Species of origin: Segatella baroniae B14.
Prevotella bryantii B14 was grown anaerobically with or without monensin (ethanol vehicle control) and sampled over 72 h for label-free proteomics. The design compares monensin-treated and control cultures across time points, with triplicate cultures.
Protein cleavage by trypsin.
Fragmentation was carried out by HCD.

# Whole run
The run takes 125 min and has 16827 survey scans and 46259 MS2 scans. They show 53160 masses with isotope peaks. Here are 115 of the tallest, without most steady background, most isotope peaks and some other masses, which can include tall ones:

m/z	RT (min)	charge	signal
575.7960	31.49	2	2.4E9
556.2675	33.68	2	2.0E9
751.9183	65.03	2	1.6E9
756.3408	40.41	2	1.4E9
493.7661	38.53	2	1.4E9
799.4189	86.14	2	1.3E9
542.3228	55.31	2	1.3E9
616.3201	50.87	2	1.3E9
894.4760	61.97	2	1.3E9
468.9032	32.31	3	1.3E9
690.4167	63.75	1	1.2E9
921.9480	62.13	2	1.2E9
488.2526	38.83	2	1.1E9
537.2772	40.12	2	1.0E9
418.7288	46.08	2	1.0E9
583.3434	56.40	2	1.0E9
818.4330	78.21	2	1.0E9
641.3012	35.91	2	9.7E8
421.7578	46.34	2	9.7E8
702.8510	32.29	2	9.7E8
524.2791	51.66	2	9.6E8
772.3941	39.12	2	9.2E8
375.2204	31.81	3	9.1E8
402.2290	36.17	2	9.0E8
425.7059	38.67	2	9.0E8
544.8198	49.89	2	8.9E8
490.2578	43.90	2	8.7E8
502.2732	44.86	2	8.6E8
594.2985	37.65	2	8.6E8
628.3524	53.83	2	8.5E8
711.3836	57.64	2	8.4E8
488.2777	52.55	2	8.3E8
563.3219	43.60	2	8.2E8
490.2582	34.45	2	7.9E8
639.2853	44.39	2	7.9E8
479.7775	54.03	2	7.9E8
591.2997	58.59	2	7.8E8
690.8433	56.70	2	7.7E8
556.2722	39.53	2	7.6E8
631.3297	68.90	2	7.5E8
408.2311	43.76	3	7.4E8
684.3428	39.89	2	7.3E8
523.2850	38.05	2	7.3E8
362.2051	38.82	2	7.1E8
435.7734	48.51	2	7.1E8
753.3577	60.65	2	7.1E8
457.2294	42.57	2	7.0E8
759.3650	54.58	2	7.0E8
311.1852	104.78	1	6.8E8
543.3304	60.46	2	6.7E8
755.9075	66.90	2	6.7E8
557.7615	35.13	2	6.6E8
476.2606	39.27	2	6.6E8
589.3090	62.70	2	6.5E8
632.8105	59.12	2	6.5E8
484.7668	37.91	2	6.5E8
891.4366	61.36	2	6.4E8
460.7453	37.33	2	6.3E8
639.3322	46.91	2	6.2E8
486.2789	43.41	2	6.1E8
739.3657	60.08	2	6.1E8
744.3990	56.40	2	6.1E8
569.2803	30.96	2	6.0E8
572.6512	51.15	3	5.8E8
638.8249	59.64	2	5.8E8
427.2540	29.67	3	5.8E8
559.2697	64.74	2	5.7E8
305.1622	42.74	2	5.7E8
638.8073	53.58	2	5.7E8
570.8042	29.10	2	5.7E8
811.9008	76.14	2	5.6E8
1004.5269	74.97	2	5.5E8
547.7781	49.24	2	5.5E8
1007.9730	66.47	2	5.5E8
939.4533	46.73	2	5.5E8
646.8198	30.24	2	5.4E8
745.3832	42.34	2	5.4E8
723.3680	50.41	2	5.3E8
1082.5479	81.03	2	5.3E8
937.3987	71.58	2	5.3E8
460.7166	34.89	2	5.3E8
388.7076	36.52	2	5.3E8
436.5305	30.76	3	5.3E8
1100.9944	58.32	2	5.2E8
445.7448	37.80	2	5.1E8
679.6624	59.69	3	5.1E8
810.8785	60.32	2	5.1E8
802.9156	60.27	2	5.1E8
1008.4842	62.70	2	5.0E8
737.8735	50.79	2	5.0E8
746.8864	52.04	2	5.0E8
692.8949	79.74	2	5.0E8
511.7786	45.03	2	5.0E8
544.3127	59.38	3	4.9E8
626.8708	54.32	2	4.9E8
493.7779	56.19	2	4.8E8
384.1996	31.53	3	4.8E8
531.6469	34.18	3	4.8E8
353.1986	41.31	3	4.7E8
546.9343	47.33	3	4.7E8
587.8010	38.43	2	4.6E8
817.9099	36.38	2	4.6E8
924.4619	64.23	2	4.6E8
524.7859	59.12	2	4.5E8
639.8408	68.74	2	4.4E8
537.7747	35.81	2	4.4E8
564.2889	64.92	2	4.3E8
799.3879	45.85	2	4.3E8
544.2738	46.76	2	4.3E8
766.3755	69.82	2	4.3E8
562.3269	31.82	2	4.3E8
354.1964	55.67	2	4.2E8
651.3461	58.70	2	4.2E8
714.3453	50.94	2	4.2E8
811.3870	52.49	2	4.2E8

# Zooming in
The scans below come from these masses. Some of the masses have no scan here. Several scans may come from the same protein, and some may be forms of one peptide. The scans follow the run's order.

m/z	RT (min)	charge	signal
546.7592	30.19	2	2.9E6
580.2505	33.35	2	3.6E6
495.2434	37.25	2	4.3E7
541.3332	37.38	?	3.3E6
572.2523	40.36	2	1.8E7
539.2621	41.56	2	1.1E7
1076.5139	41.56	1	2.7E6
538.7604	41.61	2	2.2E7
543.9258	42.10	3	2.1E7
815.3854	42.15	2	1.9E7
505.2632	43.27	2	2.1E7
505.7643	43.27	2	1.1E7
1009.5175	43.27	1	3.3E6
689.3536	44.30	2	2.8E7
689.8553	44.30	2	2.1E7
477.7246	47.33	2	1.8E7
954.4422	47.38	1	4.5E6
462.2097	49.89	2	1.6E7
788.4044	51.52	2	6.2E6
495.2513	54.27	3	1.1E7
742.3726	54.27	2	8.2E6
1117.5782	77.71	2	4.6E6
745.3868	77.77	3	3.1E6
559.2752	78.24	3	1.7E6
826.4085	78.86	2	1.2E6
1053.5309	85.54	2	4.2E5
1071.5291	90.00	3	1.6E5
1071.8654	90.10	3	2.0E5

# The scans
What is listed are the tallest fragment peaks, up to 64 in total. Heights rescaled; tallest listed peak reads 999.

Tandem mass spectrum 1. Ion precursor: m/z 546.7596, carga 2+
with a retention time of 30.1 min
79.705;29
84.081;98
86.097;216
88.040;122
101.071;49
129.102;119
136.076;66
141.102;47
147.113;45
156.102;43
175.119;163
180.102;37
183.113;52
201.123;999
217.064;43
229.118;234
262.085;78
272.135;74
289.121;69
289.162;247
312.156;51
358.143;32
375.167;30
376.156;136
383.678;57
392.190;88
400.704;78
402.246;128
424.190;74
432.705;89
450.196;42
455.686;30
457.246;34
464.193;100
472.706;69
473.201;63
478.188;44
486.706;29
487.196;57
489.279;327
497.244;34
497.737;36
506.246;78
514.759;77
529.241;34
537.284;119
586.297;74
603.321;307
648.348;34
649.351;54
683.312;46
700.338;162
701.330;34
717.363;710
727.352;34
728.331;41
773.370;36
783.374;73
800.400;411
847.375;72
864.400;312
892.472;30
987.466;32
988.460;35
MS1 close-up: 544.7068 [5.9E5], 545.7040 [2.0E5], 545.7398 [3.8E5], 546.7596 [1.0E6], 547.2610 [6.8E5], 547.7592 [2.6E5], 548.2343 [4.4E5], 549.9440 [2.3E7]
Interpreted peaks: 201.12 -> a2, 717.36 -> y6, 800.40 -> y7-CH4SO, 489.28 -> y4, 864.40 -> y7, 603.32 -> y5, 289.16 -> y2, 229.12 -> b2, 86.10 -> immonium L/I, 175.12 -> y1, 700.34 -> y6-NH3, 376.16 -> b3, 402.25 -> y3, 88.04 -> a1, 432.71 -> y7++, 262.09 -> internal M(+15.99)N, 400.70 -> y7-CH4SO++, 514.76 -> parent-CH4SO++, 272.14 -> y2-NH3, 586.30 -> y5-NH3, 424.19 -> y7-NH3++, 847.38 -> y7-NH3, 312.16 -> b3-CH4SO, 358.14 -> b3-H2O, 375.17 -> internal IM(+15.99)N
Proposed peptide: DIM(+15.99)NNSINR (0.99)

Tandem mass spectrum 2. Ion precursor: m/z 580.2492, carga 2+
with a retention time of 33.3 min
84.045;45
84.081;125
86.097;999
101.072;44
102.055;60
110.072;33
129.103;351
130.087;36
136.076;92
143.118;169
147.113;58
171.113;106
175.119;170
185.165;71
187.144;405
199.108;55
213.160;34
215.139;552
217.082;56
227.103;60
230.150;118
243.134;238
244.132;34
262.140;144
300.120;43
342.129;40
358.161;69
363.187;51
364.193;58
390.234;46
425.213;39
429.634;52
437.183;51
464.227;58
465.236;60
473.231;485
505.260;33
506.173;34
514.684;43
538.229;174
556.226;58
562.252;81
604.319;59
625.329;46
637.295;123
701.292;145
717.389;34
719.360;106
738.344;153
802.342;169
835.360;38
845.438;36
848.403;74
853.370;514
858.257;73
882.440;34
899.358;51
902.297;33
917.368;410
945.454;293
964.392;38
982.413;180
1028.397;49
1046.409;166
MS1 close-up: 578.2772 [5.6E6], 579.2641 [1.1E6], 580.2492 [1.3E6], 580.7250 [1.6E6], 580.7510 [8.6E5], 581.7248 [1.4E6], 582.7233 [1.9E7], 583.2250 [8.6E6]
Interpreted peaks: 86.10 -> immonium L/I, 215.14 -> a2, 853.37 -> y7-CH4SO, 917.37 -> y7, 243.13 -> b2, 982.41 -> y8-CH4SO, 538.23 -> y4, 175.12 -> y1, 802.34 -> y6, 1046.41 -> y8, 738.34 -> y6-CH4SO, 701.29 -> y5, 637.30 -> y5-CH4SO, 136.08 -> immonium Y, 358.16 -> b3, 102.06 -> immonium E, 899.36 -> y7-H2O, 437.18 -> y3, 1028.40 -> y8-H2O, 84.05 -> immonium E-H2O
Proposed peptide: IEDTYTM(+15.99)DR (0.99)

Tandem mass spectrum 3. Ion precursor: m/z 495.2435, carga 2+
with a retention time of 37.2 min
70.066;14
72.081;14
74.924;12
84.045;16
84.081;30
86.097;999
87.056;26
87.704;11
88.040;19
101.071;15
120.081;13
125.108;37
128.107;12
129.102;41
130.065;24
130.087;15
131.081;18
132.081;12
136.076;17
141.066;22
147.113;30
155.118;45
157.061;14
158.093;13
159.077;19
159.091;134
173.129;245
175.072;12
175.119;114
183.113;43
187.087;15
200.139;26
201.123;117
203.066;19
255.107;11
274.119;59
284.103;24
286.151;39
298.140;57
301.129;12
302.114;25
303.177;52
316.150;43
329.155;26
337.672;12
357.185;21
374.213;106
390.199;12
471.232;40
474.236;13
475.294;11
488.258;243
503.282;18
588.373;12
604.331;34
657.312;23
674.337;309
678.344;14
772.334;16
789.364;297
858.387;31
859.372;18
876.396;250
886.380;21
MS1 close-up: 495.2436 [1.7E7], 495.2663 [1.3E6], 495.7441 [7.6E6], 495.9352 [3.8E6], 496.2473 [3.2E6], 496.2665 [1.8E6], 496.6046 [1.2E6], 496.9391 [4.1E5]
Interpreted peaks: 86.10 -> immonium L/I, 674.34 -> y5, 789.36 -> y6, 876.40 -> y7, 173.13 -> a2, 488.26 -> y4, 159.09 -> immonium W, 201.12 -> b2, 175.12 -> y1, 374.21 -> y3, 274.12 -> internal DW-CO, 298.14 -> b3-H2O, 303.18 -> y2, 316.15 -> b3, 183.11 -> b2-H2O, 471.23 -> y4-NH3, 286.15 -> y2-NH3, 858.39 -> y7-H2O, 87.06 -> immonium N, 329.16 -> y5-NH3++, 302.11 -> internal DW, 657.31 -> y5-NH3, 357.19 -> y3-NH3, 88.04 -> immonium D, 203.07 -> internal SD, 859.37 -> y7-NH3, 772.33 -> y6-NH3, 84.05 -> immonium Q-NH3, 101.07 -> immonium Q, 158.09 -> y1-NH3, 301.13 -> internal WN, 337.67 -> y5++, 175.07 -> internal SD-CO
Proposed peptide: LSDWNAQR (0.99)

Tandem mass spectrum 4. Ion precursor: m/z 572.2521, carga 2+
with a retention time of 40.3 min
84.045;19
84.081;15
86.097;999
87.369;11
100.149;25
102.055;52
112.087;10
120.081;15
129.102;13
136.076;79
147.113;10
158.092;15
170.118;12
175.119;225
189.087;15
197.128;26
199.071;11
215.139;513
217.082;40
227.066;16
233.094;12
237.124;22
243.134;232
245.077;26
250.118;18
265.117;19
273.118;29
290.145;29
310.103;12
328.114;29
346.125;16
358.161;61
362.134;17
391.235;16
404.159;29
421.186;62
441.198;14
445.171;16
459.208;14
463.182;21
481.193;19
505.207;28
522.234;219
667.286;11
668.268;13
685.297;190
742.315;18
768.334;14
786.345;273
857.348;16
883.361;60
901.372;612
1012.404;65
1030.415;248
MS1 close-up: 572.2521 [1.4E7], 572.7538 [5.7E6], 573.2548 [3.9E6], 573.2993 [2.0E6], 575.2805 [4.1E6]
Against scan 2, the neutral mass is about 15.99 Da lighter. The peaks in common include scan 2's b2, b3 and y1. Moved by the same mass: scan 2's y3 to 421.19, y4 to 522.23, y5 to 685.30, y6 to 786.35, y7 to 901.37.
Interpreted peaks: 86.10 -> immonium L/I, 901.37 -> y7, 215.14 -> a2, 786.35 -> y6, 1030.42 -> y8, 243.13 -> b2, 175.12 -> y1, 522.23 -> y4, 685.30 -> y5, 136.08 -> immonium Y, 1012.40 -> y8-H2O, 421.19 -> y3, 358.16 -> b3, 883.36 -> y7-H2O, 102.06 -> immonium E, 217.08 -> internal DT, 273.12 -> y2-NH3, 328.11 -> internal EDT-H2O, 404.16 -> y3-NH3, 290.15 -> y2, 505.21 -> y4-NH3, 245.08 -> internal ED, 237.12 -> internal TY-CO, 481.19 -> internal DTYT, 265.12 -> internal TY, 84.05 -> immonium E-H2O, 346.13 -> internal EDT, 227.07 -> internal ED-H2O, 158.09 -> y1-NH3, 189.09 -> internal DT-CO, 459.21 -> b4, 768.33 -> y6-H2O, 441.20 -> b4-H2O, 668.27 -> y5-NH3, 233.09 -> internal TM, 199.07 -> internal DT-H2O, 667.29 -> y5-H2O, 112.09 -> immonium R-NH3
Proposed peptide: IEDTYTMDR (0.99)

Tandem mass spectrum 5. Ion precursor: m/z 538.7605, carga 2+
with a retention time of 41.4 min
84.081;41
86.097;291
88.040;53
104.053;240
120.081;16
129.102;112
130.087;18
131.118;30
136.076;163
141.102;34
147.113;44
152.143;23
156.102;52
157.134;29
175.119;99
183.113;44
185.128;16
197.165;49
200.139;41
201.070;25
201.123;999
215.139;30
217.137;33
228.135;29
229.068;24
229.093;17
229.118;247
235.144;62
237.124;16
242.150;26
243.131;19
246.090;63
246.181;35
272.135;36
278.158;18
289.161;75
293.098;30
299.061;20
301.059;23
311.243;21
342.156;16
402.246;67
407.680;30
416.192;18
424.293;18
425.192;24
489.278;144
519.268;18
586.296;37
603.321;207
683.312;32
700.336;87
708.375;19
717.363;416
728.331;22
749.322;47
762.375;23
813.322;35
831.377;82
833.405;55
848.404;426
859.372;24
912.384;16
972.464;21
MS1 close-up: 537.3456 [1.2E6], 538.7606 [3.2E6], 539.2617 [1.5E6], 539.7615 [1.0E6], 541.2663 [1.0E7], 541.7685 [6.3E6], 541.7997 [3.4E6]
Relative to scan 1, this peptide measures about 16.00 Da lighter. The peaks in common include scan 1's b2, y1, y2, y3, y4, y5 and y6. Moved by the same mass: scan 1's y7 to 848.40.
Interpreted peaks: 201.12 -> a2, 848.40 -> y7, 717.36 -> y6, 86.10 -> immonium L/I, 229.12 -> b2, 104.05 -> immonium M, 603.32 -> y5, 489.28 -> y4, 175.12 -> y1, 700.34 -> y6-NH3, 831.38 -> y7-NH3, 289.16 -> y2, 402.25 -> y3, 246.09 -> internal MN, 88.04 -> a1, 200.14 -> internal IN-CO, 586.30 -> y5-NH3, 272.14 -> y2-NH3, 228.14 -> internal IN, 416.19 -> y7-NH3++, 229.09 -> internal NN
Proposed peptide: DIMNNSINR (0.99)

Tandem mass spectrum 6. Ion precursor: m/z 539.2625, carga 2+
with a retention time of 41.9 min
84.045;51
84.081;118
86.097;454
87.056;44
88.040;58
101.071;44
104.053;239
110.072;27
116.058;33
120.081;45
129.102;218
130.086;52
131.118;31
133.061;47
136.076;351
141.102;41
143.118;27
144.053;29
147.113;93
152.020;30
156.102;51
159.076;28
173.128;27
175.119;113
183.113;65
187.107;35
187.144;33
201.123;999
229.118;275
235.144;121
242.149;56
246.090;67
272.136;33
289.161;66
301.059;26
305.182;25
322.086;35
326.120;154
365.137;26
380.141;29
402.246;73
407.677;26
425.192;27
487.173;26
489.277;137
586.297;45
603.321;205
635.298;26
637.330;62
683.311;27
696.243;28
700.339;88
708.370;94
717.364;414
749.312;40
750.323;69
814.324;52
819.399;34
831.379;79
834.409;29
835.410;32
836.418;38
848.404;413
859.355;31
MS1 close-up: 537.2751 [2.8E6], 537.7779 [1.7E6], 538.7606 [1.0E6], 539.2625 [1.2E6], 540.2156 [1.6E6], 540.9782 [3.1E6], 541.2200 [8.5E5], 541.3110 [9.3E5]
Interpreted peaks: 201.12 -> a2, 86.10 -> immonium L/I, 717.36 -> y6, 848.40 -> y7, 229.12 -> b2, 104.05 -> immonium M, 603.32 -> y5, 489.28 -> y4, 175.12 -> y1, 700.34 -> y6-NH3, 831.38 -> y7-NH3, 402.25 -> y3, 246.09 -> internal MN, 289.16 -> y2, 88.04 -> a1, 586.30 -> y5-NH3, 87.06 -> immonium N, 272.14 -> y2-NH3
Proposed peptide: DIMNNSINR at M+1 (0.99)

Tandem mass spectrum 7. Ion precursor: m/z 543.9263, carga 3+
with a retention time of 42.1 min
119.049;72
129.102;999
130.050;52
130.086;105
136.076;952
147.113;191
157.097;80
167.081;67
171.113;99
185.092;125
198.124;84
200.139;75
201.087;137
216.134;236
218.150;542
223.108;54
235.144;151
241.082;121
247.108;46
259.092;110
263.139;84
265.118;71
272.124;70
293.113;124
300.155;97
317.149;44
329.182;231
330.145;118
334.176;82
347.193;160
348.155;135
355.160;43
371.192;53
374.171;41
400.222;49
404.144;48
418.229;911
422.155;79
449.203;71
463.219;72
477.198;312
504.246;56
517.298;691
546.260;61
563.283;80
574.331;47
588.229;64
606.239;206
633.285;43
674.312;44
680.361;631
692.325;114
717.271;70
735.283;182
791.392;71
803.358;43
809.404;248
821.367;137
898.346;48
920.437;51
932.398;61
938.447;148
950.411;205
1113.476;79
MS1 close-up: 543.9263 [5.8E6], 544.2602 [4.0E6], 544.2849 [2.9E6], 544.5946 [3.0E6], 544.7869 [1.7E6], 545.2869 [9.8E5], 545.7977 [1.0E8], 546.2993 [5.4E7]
Interpreted peaks: 129.10 -> y1-H2O, 136.08 -> immonium Y, 418.23 -> y4, 517.30 -> y5, 680.36 -> y6, 218.15 -> y2, 477.20 -> internal PSYE, 809.40 -> y7, 216.13 -> b2, 329.18 -> y3-H2O, 606.24 -> internal PSYEE, 950.41 -> b8, 147.11 -> y1, 735.28 -> internal PSYEEE, 347.19 -> y3, 235.14 -> internal YV-CO, 938.45 -> y8, 821.37 -> b7, 201.09 -> internal AE, 348.16 -> internal PSY, 185.09 -> internal PS, 293.11 -> internal YE, 241.08 -> internal EE-H2O, 330.15 -> internal PSY-H2O, 692.33 -> b6, 259.09 -> internal EE, 130.09 -> y1-NH3, 171.11 -> internal VA, 300.16 -> internal VAE, 263.14 -> internal YV, 198.12 -> b2-H2O, 334.18 -> internal YVA, 157.10 -> b3++, 563.28 -> b5, 422.16 -> internal YEE, 1113.48 -> b9, 200.14 -> y2-H2O, 463.22 -> internal EYVA, 791.39 -> y7-H2O, 265.12 -> internal YE-CO, 272.12 -> internal AEA, 167.08 -> internal PS-H2O, 546.26 -> b5-NH3, 932.40 -> b8-H2O, 371.19 -> internal VAEA, 920.44 -> y8-H2O, 400.22 -> b4, 404.14 -> internal YEE-H2O, 674.31 -> b6-H2O, 633.29 -> b11-H2O++, 803.36 -> b7-H2O
Proposed peptide: SKPSYEEEYVAEAK (0.99)

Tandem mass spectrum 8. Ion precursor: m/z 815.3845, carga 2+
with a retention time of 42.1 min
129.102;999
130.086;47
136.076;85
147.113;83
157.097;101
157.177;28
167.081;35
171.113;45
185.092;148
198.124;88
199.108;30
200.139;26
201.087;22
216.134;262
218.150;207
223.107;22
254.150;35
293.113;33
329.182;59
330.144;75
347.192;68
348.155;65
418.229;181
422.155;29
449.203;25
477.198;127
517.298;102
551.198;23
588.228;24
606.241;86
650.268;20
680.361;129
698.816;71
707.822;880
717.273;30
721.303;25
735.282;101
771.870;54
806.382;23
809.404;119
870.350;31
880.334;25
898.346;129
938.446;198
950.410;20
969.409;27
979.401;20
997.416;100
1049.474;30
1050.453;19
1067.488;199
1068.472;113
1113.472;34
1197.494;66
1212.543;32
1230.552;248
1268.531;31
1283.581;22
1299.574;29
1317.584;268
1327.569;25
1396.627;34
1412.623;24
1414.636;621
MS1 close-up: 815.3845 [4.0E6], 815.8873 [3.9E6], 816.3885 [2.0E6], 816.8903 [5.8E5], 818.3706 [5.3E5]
The same neutral mass as scan 7, in a different charge state and at about the same time. Shared peaks include that scan's y1, y2, y3, y4, y5, y6, y7 and y8.
Interpreted peaks: 129.10 -> y1-H2O, 707.82 -> y12++, 1414.64 -> y12, 1317.58 -> y11, 216.13 -> b2, 1230.55 -> y10, 218.15 -> y2, 1067.49 -> y9, 938.45 -> y8, 418.23 -> y4, 185.09 -> internal PS, 680.36 -> y6, 477.20 -> internal PSYE, 809.40 -> y7, 517.30 -> y5, 157.10 -> internal PS-CO, 735.28 -> internal PSYEEE, 198.12 -> b2-H2O, 606.24 -> internal PSYEE, 136.08 -> immonium Y, 147.11 -> y1, 330.14 -> internal PSY-H2O, 698.82 -> y12-H2O++, 347.19 -> y3, 348.16 -> internal PSY, 329.18 -> y3-H2O, 771.87 -> y13++, 130.09 -> y1-NH3, 171.11 -> internal VA, 167.08 -> internal PS-H2O, 1396.63 -> y12-H2O, 1113.47 -> b9, 293.11 -> internal YE, 1212.54 -> b10, 199.11 -> b2-NH3, 1049.47 -> y9-H2O, 1299.57 -> y11-H2O, 422.16 -> internal YEE, 200.14 -> y2-H2O, 1412.62 -> b12, 551.20 -> internal YEEE, 806.38 -> parent-H2O++, 1283.58 -> b11, 201.09 -> internal AE, 950.41 -> b8, 1050.45 -> y9-NH3
Proposed peptide: SKPSYEEEYVAEAK (0.99)

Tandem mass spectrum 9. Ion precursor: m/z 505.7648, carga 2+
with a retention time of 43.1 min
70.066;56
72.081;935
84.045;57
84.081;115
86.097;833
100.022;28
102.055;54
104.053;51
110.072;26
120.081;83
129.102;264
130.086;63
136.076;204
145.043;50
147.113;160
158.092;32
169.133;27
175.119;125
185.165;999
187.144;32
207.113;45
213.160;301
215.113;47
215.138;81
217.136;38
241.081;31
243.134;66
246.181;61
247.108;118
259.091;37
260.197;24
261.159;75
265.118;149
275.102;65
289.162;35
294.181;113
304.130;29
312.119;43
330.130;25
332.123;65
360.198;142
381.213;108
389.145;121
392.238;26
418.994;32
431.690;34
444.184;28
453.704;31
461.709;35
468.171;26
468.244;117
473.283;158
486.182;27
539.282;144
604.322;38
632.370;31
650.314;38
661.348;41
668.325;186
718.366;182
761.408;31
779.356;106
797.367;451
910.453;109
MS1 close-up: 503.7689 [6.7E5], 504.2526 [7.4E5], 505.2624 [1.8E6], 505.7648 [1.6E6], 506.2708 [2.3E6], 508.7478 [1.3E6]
Interpreted peaks: 185.17 -> a2, 72.08 -> immonium V, 86.10 -> immonium L/I, 797.37 -> y7, 213.16 -> b2, 129.10 -> y1-H2O, 668.33 -> y6, 147.11 -> y1, 539.28 -> y5, 468.24 -> y4, 84.08 -> immonium K-NH3, 294.18 -> y2, 910.45 -> y8, 381.21 -> y3, 779.36 -> y7-H2O, 120.08 -> immonium F, 215.14 -> internal LE-CO, 243.13 -> internal LE, 130.09 -> y1-NH3, 84.05 -> immonium E-H2O, 102.06 -> immonium E, 312.12 -> internal EEA-H2O, 650.31 -> y6-H2O, 259.09 -> internal EE, 241.08 -> internal EE-H2O, 330.13 -> internal EEA
Proposed peptide: VLEEASSFK at M+1 (0.99)

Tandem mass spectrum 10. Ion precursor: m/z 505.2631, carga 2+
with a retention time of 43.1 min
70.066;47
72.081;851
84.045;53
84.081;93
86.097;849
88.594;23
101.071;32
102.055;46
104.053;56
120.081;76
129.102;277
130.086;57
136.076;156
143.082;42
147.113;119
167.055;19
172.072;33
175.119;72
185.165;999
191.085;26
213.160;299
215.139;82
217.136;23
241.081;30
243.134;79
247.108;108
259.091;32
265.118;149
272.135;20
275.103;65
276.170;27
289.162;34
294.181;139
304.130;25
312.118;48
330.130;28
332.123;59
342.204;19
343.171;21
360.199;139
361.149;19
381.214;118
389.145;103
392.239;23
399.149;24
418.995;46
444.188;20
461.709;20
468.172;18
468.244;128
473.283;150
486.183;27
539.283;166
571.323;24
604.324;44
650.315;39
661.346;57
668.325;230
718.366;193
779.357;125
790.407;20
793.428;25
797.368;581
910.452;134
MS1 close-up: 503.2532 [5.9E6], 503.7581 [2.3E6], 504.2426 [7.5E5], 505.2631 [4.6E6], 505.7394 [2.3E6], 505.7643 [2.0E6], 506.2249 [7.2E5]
Interpreted peaks: 185.17 -> a2, 72.08 -> immonium V, 86.10 -> immonium L/I, 797.37 -> y7, 213.16 -> b2, 129.10 -> y1-H2O, 668.33 -> y6, 539.28 -> y5, 294.18 -> y2, 910.45 -> y8, 468.24 -> y4, 779.36 -> y7-H2O, 147.11 -> y1, 381.21 -> y3, 84.08 -> immonium K-NH3, 215.14 -> internal LE-CO, 243.13 -> internal LE, 120.08 -> immonium F, 130.09 -> y1-NH3, 84.05 -> immonium E-H2O, 312.12 -> internal EEA-H2O, 102.06 -> immonium E, 650.32 -> y6-H2O, 259.09 -> internal EE, 241.08 -> internal EE-H2O, 330.13 -> internal EEA, 276.17 -> y2-H2O, 342.20 -> b3
Proposed peptide: VLEEASSFK (0.99)
Apparently also in the isolation window: EYGGMLANR, 2+, precursor 505.74. Ions: 175.12 -> y1, 289.16 -> y2, 360.20 -> y3, 473.28 -> y4, 604.32 -> y5, 661.35 -> y6, 718.37 -> y7

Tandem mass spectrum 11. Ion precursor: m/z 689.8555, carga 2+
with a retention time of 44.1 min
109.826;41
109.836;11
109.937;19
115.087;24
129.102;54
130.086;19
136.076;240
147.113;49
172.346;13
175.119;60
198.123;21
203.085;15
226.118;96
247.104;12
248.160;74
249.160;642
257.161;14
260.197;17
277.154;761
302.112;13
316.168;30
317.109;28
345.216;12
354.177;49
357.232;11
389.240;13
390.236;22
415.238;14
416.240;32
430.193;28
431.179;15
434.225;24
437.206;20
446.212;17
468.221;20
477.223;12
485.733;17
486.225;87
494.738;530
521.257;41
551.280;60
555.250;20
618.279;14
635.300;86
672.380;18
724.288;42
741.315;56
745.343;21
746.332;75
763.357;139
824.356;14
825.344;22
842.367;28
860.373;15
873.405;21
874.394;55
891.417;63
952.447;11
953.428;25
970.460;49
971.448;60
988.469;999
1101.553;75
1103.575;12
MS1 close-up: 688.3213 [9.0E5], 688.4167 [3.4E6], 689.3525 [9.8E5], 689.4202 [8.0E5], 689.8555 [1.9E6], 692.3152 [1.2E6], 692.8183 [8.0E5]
Interpreted peaks: 988.47 -> y9, 277.15 -> b2, 249.16 -> a2, 494.74 -> y9++, 136.08 -> immonium Y, 763.36 -> y7, 226.12 -> internal PQ, 486.23 -> y9-NH3++, 635.30 -> y6, 1101.55 -> y10, 746.33 -> y7-NH3, 248.16 -> y2, 891.42 -> y8, 971.45 -> y9-NH3, 551.28 -> y10++, 874.39 -> y8-NH3, 129.10 -> y1-H2O, 147.11 -> y1, 970.46 -> y9-H2O, 354.18 -> internal PQQ, 521.26 -> y5, 434.23 -> y4, 390.24 -> b3, 745.34 -> y7-H2O, 873.41 -> y8-H2O, 198.12 -> internal PQ-CO, 468.22 -> internal PQQN, 555.25 -> internal PQQNS, 437.21 -> y8-H2O++, 130.09 -> y1-NH3, 485.73 -> y9-H2O++, 446.21 -> y8++, 618.28 -> y6-NH3
Proposed peptide: YLIPQQNSGETK at M+1 (0.99)

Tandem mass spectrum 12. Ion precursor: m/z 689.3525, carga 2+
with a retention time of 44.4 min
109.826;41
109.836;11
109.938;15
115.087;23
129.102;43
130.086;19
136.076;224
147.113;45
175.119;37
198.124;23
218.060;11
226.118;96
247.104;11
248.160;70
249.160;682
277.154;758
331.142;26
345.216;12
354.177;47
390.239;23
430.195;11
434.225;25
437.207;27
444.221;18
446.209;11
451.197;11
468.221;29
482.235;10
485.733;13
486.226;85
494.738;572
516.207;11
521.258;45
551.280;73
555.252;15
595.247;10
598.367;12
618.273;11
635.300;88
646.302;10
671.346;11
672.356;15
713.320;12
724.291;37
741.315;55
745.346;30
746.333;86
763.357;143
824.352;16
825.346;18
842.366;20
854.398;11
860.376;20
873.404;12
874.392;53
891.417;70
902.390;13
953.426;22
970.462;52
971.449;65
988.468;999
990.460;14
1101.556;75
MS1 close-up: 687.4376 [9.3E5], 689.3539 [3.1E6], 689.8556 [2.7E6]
Interpreted peaks: 988.47 -> y9, 277.15 -> b2, 249.16 -> a2, 494.74 -> y9++, 136.08 -> immonium Y, 763.36 -> y7, 226.12 -> internal PQ, 635.30 -> y6, 746.33 -> y7-NH3, 486.23 -> y9-NH3++, 1101.56 -> y10, 551.28 -> y10++, 891.42 -> y8, 248.16 -> y2, 971.45 -> y9-NH3, 874.39 -> y8-NH3, 970.46 -> y9-H2O, 354.18 -> internal PQQ, 521.26 -> y5, 147.11 -> y1, 129.10 -> y1-H2O, 745.35 -> y7-H2O, 468.22 -> internal PQQN, 437.21 -> y8-H2O++, 434.23 -> y4, 390.24 -> b3, 198.12 -> internal PQ-CO, 130.09 -> y1-NH3, 555.25 -> internal PQQNS, 485.73 -> y9-H2O++, 873.40 -> y8-H2O, 618.27 -> y6-NH3, 446.21 -> y8++
Proposed peptide: YLIPQQNSGETK (0.99)

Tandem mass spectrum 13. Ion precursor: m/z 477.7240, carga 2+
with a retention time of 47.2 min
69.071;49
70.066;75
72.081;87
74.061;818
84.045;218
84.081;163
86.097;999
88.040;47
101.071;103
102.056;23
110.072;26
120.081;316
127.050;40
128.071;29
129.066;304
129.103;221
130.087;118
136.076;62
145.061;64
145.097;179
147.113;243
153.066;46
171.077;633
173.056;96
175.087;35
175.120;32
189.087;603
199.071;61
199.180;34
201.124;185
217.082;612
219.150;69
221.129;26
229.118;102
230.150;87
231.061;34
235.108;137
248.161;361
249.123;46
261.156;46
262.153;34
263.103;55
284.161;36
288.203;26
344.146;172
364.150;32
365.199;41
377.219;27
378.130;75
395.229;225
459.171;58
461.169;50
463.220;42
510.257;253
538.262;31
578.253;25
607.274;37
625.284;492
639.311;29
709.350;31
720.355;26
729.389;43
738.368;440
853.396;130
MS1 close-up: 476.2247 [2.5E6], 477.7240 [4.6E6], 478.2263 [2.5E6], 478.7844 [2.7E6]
Interpreted peaks: 86.10 -> immonium L/I, 74.06 -> a1, 217.08 -> b2, 189.09 -> a2, 625.28 -> y5, 738.37 -> y6, 248.16 -> y2, 120.08 -> immonium F, 510.26 -> y4, 147.11 -> y1, 395.23 -> y3, 129.10 -> y1-H2O, 201.12 -> internal DI-CO, 344.15 -> internal DID, 84.08 -> immonium K-NH3, 235.11 -> internal DF-CO, 853.40 -> y7, 130.09 -> y1-NH3, 229.12 -> internal DI, 230.15 -> y2-H2O, 378.13 -> internal DDF, 199.07 -> b2-H2O, 459.17 -> internal DIDD, 263.10 -> internal DF, 88.04 -> immonium D, 249.12 -> internal FT, 607.27 -> y5-H2O, 231.06 -> internal DD, 364.15 -> internal DFT, 377.22 -> y3-H2O, 221.13 -> internal FT-CO, 720.36 -> y6-H2O
Proposed peptide: TDIDDFTK (0.99)

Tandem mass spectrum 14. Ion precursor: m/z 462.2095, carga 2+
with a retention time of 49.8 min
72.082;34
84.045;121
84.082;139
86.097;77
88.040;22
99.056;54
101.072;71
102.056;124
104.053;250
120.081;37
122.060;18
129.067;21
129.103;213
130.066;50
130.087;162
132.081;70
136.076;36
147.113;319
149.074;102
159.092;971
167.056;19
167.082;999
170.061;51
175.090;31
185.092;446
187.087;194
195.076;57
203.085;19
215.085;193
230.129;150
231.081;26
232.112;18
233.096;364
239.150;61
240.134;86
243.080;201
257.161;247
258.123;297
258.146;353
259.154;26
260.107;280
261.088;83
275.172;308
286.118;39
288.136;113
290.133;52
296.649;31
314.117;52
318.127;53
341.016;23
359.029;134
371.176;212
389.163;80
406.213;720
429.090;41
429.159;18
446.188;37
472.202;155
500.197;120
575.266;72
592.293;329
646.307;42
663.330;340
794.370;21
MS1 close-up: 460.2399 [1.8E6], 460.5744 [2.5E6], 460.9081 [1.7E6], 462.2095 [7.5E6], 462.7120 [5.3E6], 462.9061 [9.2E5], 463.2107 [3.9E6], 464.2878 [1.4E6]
Interpreted peaks: 159.09 -> immonium W, 406.21 -> y3, 233.10 -> a2, 258.15 -> y2-NH3, 663.33 -> y5, 592.29 -> y4, 147.11 -> y1, 275.17 -> y2, 258.12 -> internal AW, 260.11 -> internal MQ, 104.05 -> immonium M, 257.16 -> y2-H2O, 129.10 -> y1-H2O, 243.08 -> b2-H2O, 130.09 -> y1-NH3, 230.13 -> internal AW-CO, 84.08 -> immonium K-NH3, 102.06 -> a1, 84.05 -> immonium E-H2O, 500.20 -> b4-H2O, 288.14 -> y4-NH3++, 261.09 -> b2, 389.16 -> internal MAW, 575.27 -> y4-NH3, 101.07 -> immonium Q, 318.13 -> internal WM, 290.13 -> internal WM-CO, 314.12 -> b3-H2O, 646.31 -> y5-NH3, 446.19 -> internal WMQ, 175.09 -> internal MA-CO, 296.65 -> y4++, 794.37 -> y6, 203.09 -> internal MA, 232.11 -> internal MQ-CO
Proposed peptide: EMAWMQK (0.99)

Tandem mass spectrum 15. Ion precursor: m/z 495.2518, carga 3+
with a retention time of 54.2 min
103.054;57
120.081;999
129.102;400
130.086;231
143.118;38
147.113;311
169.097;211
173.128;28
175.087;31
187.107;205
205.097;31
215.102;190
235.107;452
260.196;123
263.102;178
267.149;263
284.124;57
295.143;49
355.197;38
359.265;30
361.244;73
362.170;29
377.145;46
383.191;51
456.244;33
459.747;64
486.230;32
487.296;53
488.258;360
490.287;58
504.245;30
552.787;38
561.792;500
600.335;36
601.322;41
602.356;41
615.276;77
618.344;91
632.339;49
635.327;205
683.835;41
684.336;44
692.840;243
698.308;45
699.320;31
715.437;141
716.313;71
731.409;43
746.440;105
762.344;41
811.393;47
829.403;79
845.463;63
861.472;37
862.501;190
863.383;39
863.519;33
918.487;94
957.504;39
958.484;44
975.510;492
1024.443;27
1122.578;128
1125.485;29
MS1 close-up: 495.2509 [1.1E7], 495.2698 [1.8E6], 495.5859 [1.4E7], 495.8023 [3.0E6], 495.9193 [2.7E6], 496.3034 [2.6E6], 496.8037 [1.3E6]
Interpreted peaks: 120.08 -> immonium F, 561.79 -> y10++, 975.51 -> y9, 235.11 -> internal DF-CO, 129.10 -> y1-H2O, 488.26 -> y9++, 147.11 -> y1, 267.15 -> internal FF-CO, 692.84 -> y12++, 130.09 -> y1-NH3, 635.33 -> y11++, 187.11 -> a2, 215.10 -> b2, 263.10 -> internal DF, 1122.58 -> y10, 260.20 -> y2, 746.44 -> y6, 918.49 -> y8, 618.34 -> y5, 361.24 -> y3, 459.75 -> y8++, 490.29 -> y4, 295.14 -> internal FF, 377.15 -> internal FGGD, 958.48 -> y9-NH3, 684.34 -> y12-H2O++ M+1, 683.84 -> y12-H2O++, 601.32 -> y5-NH3, 957.50 -> y9-H2O, 552.79 -> y10-H2O++, 861.47 -> y7, 600.34 -> y5-H2O, 205.10 -> internal FG, 362.17 -> b3
Proposed peptide: VDFFGGDKQETIK (0.99)
Apparently also in the isolation window: KFLQDVLK, 2+, precursor 495.80. Ions: 359.27 -> y3, 632.34 -> b5, 715.44 -> y6, 731.41 -> b6, 862.50 -> y7

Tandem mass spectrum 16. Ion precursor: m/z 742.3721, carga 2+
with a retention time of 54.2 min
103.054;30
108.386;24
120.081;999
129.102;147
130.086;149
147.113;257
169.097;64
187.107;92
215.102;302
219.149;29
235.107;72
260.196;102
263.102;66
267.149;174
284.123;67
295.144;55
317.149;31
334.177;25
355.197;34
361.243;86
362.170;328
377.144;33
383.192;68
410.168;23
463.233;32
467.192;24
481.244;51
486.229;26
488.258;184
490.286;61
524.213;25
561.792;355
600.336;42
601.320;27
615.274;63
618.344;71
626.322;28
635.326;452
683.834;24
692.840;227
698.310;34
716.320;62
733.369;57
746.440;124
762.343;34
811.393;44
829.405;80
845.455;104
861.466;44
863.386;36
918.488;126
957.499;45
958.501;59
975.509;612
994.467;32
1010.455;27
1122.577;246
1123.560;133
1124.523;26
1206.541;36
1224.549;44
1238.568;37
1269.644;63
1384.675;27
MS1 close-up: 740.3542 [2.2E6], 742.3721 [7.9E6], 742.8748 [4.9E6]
Same neutral mass as scan 15, at another charge and at about the same time. Recurring here: scan 15's y7, y8, y9, y9++, y10, y10++, y11++ and y12++.
Interpreted peaks: 120.08 -> immonium F, 975.51 -> y9, 635.33 -> y11++, 561.79 -> y10++, 362.17 -> b3, 215.10 -> b2, 147.11 -> y1, 1122.58 -> y10, 692.84 -> y12++, 488.26 -> y9++, 267.15 -> internal FF-CO, 130.09 -> y1-NH3, 129.10 -> y1-H2O, 918.49 -> y8, 746.44 -> y6, 260.20 -> y2, 187.11 -> a2, 361.24 -> y3, 235.11 -> internal DF-CO, 618.34 -> y5, 263.10 -> internal DF, 1269.64 -> y11, 490.29 -> y4, 733.37 -> parent-H2O++, 295.14 -> internal FF, 957.50 -> y9-H2O, 861.47 -> y7, 1224.55 -> b11, 600.34 -> y5-H2O, 1206.54 -> b11-H2O, 377.14 -> internal FGGD, 994.47 -> b9, 626.32 -> y11-H2O++, 601.32 -> y5-NH3, 1384.68 -> y12, 334.18 -> a3, 467.19 -> internal DFFG, 683.83 -> y12-H2O++, 410.17 -> internal DFF
Proposed peptide: VDFFGGDKQETIK (0.99)

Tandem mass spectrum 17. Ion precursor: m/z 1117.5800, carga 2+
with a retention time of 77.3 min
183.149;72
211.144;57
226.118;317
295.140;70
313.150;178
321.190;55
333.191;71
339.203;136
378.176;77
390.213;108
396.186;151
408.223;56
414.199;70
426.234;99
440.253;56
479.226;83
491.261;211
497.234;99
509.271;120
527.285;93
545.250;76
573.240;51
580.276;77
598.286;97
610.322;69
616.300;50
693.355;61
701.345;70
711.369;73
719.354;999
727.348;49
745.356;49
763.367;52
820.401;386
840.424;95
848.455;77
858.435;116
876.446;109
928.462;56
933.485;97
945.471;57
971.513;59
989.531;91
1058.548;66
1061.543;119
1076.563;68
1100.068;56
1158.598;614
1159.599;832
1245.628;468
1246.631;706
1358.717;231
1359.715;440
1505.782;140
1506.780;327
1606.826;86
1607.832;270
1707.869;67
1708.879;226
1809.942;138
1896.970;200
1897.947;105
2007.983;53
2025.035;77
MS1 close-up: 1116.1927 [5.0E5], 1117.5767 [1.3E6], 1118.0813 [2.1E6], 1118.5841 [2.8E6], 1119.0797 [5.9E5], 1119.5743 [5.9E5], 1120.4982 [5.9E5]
Interpreted peaks: 719.35 -> y6, 1159.60 -> y10 M+1, 1246.63 -> y11 M+1, 1158.60 -> y10, 1245.63 -> y11, 820.40 -> y7, 226.12 -> internal PQ, 1358.72 -> y12, 491.26 -> y4, 313.15 -> internal PQS, 1505.78 -> y13, 339.20 -> b3, 509.27 -> b5-H2O, 1061.54 -> y9, 858.44 -> b8-H2O, 876.45 -> b8, 390.21 -> y3, 426.23 -> b4, 933.49 -> y8, 527.29 -> b5, 989.53 -> b9, 1606.83 -> y14, 848.46 -> a8, 711.37 -> b7-H2O, 183.15 -> a2, 333.19 -> y2, 295.14 -> internal PQS-H2O, 414.20 -> internal PQST, 701.35 -> y6-H2O, 610.32 -> b6-H2O, 1076.56 -> b10, 1707.87 -> y15, 1058.55 -> b10-H2O, 971.51 -> b9-H2O, 211.14 -> b2, 440.25 -> internal PQIT, 408.22 -> b4-H2O, 321.19 -> b3-H2O
Proposed peptide: LPQSTTTFLSPQITPMTGWK (0.99)

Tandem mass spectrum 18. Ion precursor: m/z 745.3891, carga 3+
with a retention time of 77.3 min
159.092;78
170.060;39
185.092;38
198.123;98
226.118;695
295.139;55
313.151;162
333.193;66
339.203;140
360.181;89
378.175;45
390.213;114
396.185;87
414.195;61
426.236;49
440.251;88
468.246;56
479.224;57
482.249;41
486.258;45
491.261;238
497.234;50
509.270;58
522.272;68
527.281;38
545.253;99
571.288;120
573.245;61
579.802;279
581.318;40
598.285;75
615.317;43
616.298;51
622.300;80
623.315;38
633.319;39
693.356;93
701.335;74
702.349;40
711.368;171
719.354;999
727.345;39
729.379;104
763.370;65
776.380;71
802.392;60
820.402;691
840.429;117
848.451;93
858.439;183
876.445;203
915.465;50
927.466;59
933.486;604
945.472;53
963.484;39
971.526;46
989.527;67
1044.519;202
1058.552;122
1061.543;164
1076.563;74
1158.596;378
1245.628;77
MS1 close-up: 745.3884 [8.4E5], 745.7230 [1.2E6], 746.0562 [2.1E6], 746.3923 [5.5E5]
The same neutral mass as scan 17, in a different charge state and at about the same time. Shared peaks include scan 17's y3, y4, y6, y7, y8, y9, y10 and y11.
Interpreted peaks: 719.35 -> y6, 226.12 -> internal PQ, 820.40 -> y7, 933.49 -> y8, 1158.60 -> y10, 579.80 -> y10++, 491.26 -> y4, 876.45 -> b8, 1044.52 -> y9-NH3, 858.44 -> b8-H2O, 711.37 -> b7-H2O, 1061.54 -> y9, 313.15 -> internal PQS, 339.20 -> b3, 1058.55 -> b10-H2O, 571.29 -> y10-NH3++, 390.21 -> y3, 729.38 -> b7, 198.12 -> internal PQ-CO, 848.45 -> a8, 360.18 -> y6++, 440.25 -> internal PQIT, 622.30 -> y5, 159.09 -> immonium W, 1245.63 -> y11, 1076.56 -> b10, 522.27 -> y9-H2O++, 989.53 -> b9, 333.19 -> y2, 414.20 -> internal PQST, 573.25 -> internal PMTGW, 802.39 -> y7-H2O, 509.27 -> b5-H2O, 295.14 -> internal PQS-H2O, 616.30 -> internal PQSTTT, 426.24 -> b4, 971.53 -> b9-H2O, 185.09 -> internal SP, 623.32 -> y11++, 527.28 -> b5
Proposed peptide: LPQSTTTFLSPQITPMTGWK (0.99)

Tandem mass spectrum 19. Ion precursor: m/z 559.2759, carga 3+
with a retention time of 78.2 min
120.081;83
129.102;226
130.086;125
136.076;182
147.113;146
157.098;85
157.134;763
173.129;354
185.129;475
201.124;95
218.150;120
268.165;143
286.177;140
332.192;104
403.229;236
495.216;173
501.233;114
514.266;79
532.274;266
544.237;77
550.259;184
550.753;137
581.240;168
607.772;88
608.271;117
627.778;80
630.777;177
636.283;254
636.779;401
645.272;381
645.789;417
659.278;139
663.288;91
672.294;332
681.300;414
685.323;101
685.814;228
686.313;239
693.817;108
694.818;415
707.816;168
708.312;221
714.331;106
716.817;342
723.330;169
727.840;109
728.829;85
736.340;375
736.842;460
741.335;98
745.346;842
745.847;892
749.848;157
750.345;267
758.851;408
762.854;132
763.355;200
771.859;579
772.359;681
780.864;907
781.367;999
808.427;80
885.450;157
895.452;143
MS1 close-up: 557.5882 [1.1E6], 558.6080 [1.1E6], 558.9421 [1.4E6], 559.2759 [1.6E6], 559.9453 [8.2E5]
Interpreted peaks: 781.37 -> y13++, 772.36 -> y13-H2O++, 686.31 -> b11++ M+1, 403.23 -> y7++, 685.81 -> b11++, 129.10 -> y1-H2O, 136.08 -> immonium Y, 723.33 -> b6, 147.11 -> y1, 130.09 -> y1-NH3
Proposed peptide: IEDTYTM(+15.99)DRTKASK at M+1 (0.25) or anything else (0.75)

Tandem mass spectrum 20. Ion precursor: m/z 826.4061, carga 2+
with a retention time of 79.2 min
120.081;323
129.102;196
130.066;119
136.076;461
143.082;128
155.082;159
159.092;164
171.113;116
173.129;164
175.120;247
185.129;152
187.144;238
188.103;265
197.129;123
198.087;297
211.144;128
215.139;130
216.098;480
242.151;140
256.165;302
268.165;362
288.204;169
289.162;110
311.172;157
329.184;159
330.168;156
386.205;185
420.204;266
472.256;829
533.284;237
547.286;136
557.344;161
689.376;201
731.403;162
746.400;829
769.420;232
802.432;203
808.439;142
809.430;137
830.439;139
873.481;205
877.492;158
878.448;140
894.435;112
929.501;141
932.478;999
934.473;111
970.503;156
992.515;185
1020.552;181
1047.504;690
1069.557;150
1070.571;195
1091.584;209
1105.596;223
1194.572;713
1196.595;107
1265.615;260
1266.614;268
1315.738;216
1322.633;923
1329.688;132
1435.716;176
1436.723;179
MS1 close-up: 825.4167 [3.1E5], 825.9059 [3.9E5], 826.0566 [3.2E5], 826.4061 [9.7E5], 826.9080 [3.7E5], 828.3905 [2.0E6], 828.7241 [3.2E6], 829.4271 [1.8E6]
Interpreted peaks: 932.48 -> y8, 1322.63 -> y12, 746.40 -> y7, 1194.57 -> y10, 1047.50 -> y9, 216.10 -> b2, 120.08 -> immonium F, 198.09 -> b2-H2O, 1266.61 -> y11 M+1, 420.20 -> y3, 188.10 -> a2, 1265.62 -> y11, 175.12 -> y1, 187.14 -> internal TL-CO, 533.28 -> y4, 689.38 -> y6, 386.21 -> b4, 1436.72 -> y13 M+1, 1435.72 -> y13, 159.09 -> immonium W, 329.18 -> b3, 311.17 -> b3-H2O, 242.15 -> internal LGA, 215.14 -> internal TL, 197.13 -> internal TL-H2O, 171.11 -> internal LG, 289.16 -> y2
Proposed peptide: NTLGAFDWGGVIMNR at M+1 (0.99)

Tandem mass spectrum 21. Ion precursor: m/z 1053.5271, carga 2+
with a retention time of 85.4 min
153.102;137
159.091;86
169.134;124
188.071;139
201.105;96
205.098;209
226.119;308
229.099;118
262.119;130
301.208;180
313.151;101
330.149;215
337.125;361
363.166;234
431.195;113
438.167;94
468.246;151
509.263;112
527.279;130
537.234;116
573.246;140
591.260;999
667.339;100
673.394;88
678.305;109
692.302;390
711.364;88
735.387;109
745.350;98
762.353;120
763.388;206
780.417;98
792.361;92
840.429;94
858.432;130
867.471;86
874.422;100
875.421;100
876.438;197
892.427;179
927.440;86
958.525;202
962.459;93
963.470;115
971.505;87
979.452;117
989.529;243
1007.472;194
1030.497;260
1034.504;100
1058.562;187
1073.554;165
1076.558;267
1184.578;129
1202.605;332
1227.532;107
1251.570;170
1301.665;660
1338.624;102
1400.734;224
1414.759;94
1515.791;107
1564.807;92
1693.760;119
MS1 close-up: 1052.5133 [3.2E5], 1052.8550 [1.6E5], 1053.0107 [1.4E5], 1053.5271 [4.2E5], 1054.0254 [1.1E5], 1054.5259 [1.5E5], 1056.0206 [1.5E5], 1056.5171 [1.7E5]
Against scan 17, the neutral mass is about 128.11 Da lighter. Shared peaks include scan 17's b5, b8, b9 and b10. Shifted by that mass: scan 17's y6 to 591.26 (y5 here), y7 to 692.30 (y6 here), y10 to 1030.50 (y9 here).
Interpreted peaks: 591.26 -> y5, 1301.67 -> b12, 692.30 -> y6, 226.12 -> internal PQ, 1076.56 -> b10, 1030.50 -> y9, 989.53 -> b9, 363.17 -> y3, 330.15 -> internal TPM, 205.10 -> y1, 876.44 -> b8, 1058.56 -> b10-H2O, 573.25 -> y5-H2O, 262.12 -> y2, 858.43 -> b8-H2O, 527.28 -> b5, 229.10 -> internal PM, 431.20 -> internal TPMT, 509.26 -> b5-H2O, 1515.79 -> b14, 313.15 -> internal PQS, 201.11 -> internal PM-CO, 1414.76 -> b13, 711.36 -> b7-H2O, 971.51 -> b9-H2O, 159.09 -> immonium W
Proposed peptide: LPQSTTTFLSPQITPMTGW (0.99)

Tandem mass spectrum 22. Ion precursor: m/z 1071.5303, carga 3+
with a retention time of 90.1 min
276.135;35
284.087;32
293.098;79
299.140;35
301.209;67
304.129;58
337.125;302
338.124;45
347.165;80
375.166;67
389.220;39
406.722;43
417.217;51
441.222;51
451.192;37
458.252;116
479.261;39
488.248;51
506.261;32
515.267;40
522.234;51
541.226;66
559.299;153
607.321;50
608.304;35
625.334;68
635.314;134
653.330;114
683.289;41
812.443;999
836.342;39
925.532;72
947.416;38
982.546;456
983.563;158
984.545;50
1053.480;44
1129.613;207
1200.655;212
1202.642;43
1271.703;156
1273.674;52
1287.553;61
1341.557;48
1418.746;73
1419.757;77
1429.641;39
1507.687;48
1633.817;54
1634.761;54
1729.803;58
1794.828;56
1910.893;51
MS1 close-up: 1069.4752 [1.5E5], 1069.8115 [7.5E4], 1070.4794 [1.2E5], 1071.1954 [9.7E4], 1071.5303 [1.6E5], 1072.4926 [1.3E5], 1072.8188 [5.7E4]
Interpreted peaks: 812.44 -> y7, 982.55 -> y9, 1200.66 -> y11, 1129.61 -> y10, 1271.70 -> y12, 559.30 -> y4, 635.31 -> b6-H2O, 458.25 -> y3, 653.33 -> b6, 1419.76 -> y13 M+1, 1418.75 -> y13, 925.53 -> y8, 625.33 -> a6, 541.23 -> internal PQEGE, 304.13 -> b3-H2O, 1634.76 -> b16, 441.22 -> y3-NH3, 488.25 -> b5-H2O, 417.22 -> b4-H2O, 406.72 -> y7++, 389.22 -> internal AFGL, 276.14 -> internal AFG, 506.26 -> b5
Proposed peptide: GYTIAFPQEGENNGVGSAFAAFGLPGVTPWR at M+2 (0.80) or GYTIAFPQEGENN(+0.98)GVGSAFAAFGLPGVTPWR at M+1 (0.10) or anything else (0.10)
Deamidation and a 13C precursor both add about 1 Da.

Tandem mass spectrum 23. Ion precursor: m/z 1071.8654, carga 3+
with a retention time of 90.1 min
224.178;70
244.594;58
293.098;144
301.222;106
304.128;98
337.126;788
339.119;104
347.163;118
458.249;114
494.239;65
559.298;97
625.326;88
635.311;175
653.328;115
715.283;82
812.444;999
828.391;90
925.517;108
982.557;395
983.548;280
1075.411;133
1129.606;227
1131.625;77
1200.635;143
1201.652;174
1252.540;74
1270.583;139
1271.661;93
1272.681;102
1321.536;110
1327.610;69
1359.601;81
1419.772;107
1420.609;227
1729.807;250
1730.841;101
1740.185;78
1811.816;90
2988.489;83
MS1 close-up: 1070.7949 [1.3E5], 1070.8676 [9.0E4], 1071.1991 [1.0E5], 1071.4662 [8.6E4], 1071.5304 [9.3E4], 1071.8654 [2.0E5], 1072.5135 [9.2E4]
Interpreted peaks: 812.44 -> y7, 982.56 -> y9, 1129.61 -> y10, 635.31 -> b6-H2O, 1200.64 -> y11, 653.33 -> b6, 458.25 -> y3, 925.52 -> y8, 304.13 -> b3-H2O, 559.30 -> y4
Proposed peptide: GYTIAFPQEGENNGVGSAFAAFGLPGVTPWR at M+3 (0.75) or GYTIAFPQEGENN(+0.98)GVGSAFAAFGLPGVTPWR at M+2 (0.10) or anything else (0.15)
Deamidation and a 13C precursor both add about 1 Da.

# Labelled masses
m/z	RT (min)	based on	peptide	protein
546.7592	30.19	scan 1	DIM(+15.99)NNSINR	Alpha-glucosidase (D8DVM9)
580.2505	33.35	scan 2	IEDTYTM(+15.99)DR	Alpha-glucosidase (D8DVM9)
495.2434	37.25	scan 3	LSDWNAQR	Alpha-glucosidase (D8DVM9)
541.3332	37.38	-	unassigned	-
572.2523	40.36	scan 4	IEDTYTMDR	Alpha-glucosidase (D8DVM9)
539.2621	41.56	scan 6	DIMNNSINR at M+1	Alpha-glucosidase (D8DVM9)
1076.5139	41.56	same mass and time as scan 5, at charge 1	DIMNNSINR	Alpha-glucosidase (D8DVM9)
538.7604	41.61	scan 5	DIMNNSINR	Alpha-glucosidase (D8DVM9)
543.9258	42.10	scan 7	SKPSYEEEYVAEAK	Alpha-glucosidase (D8DVM9)
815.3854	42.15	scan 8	SKPSYEEEYVAEAK	Alpha-glucosidase (D8DVM9)
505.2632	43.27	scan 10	VLEEASSFK	Alpha-glucosidase (D8DVM9)
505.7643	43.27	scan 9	VLEEASSFK at M+1	Alpha-glucosidase (D8DVM9)
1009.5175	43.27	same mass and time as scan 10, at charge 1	VLEEASSFK	Alpha-glucosidase (D8DVM9)
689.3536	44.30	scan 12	YLIPQQNSGETK	Alpha-glucosidase (D8DVM9)
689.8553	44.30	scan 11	YLIPQQNSGETK at M+1	Alpha-glucosidase (D8DVM9)
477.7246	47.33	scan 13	TDIDDFTK	Alpha-glucosidase (D8DVM9)
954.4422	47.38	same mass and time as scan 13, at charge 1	TDIDDFTK	Alpha-glucosidase (D8DVM9)
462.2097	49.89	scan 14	EMAWMQK	Alpha-glucosidase (D8DVM9)
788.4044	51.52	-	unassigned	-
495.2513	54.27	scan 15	VDFFGGDKQETIK	Alpha-glucosidase (D8DVM9)
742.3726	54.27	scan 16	VDFFGGDKQETIK	Alpha-glucosidase (D8DVM9)
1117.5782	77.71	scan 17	LPQSTTTFLSPQITPMTGWK	Alpha-glucosidase (D8DVM9)
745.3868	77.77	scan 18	LPQSTTTFLSPQITPMTGWK	Alpha-glucosidase (D8DVM9)
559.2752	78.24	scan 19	IEDTYTM(+15.99)DRTKASK at M+1 (only a guess)	Alpha-glucosidase (D8DVM9), if the peptide is right
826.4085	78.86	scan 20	NTLGAFDWGGVIMNR at M+1	Alpha-glucosidase (D8DVM9)
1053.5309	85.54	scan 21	LPQSTTTFLSPQITPMTGW	Alpha-glucosidase (D8DVM9)
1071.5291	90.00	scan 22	GYTIAFPQEGENNGVGSAFAAFGLPGVTPWR at M+2 (uncertain)	Alpha-glucosidase (D8DVM9)
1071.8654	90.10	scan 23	GYTIAFPQEGENNGVGSAFAAFGLPGVTPWR at M+3 (uncertain)	Alpha-glucosidase (D8DVM9)

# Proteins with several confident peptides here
- Scans 1, 2, 3, 4, 5, 6, 7, 8, 9, 10, 11, 12, 13, 14, 15, 16, 17, 18, 20, 21, 22 and 23: 13 peptides of Alpha-glucosidase (PBR_1636, D8DVM9, Segatella baroniae). These scans cover residues 63-70, 82-90, 130-141, 145-173, 175-188, 229-267, 383-391, 394-400, 408-420 and 488-502 of its 654 residues. Scan 19 may belong here too.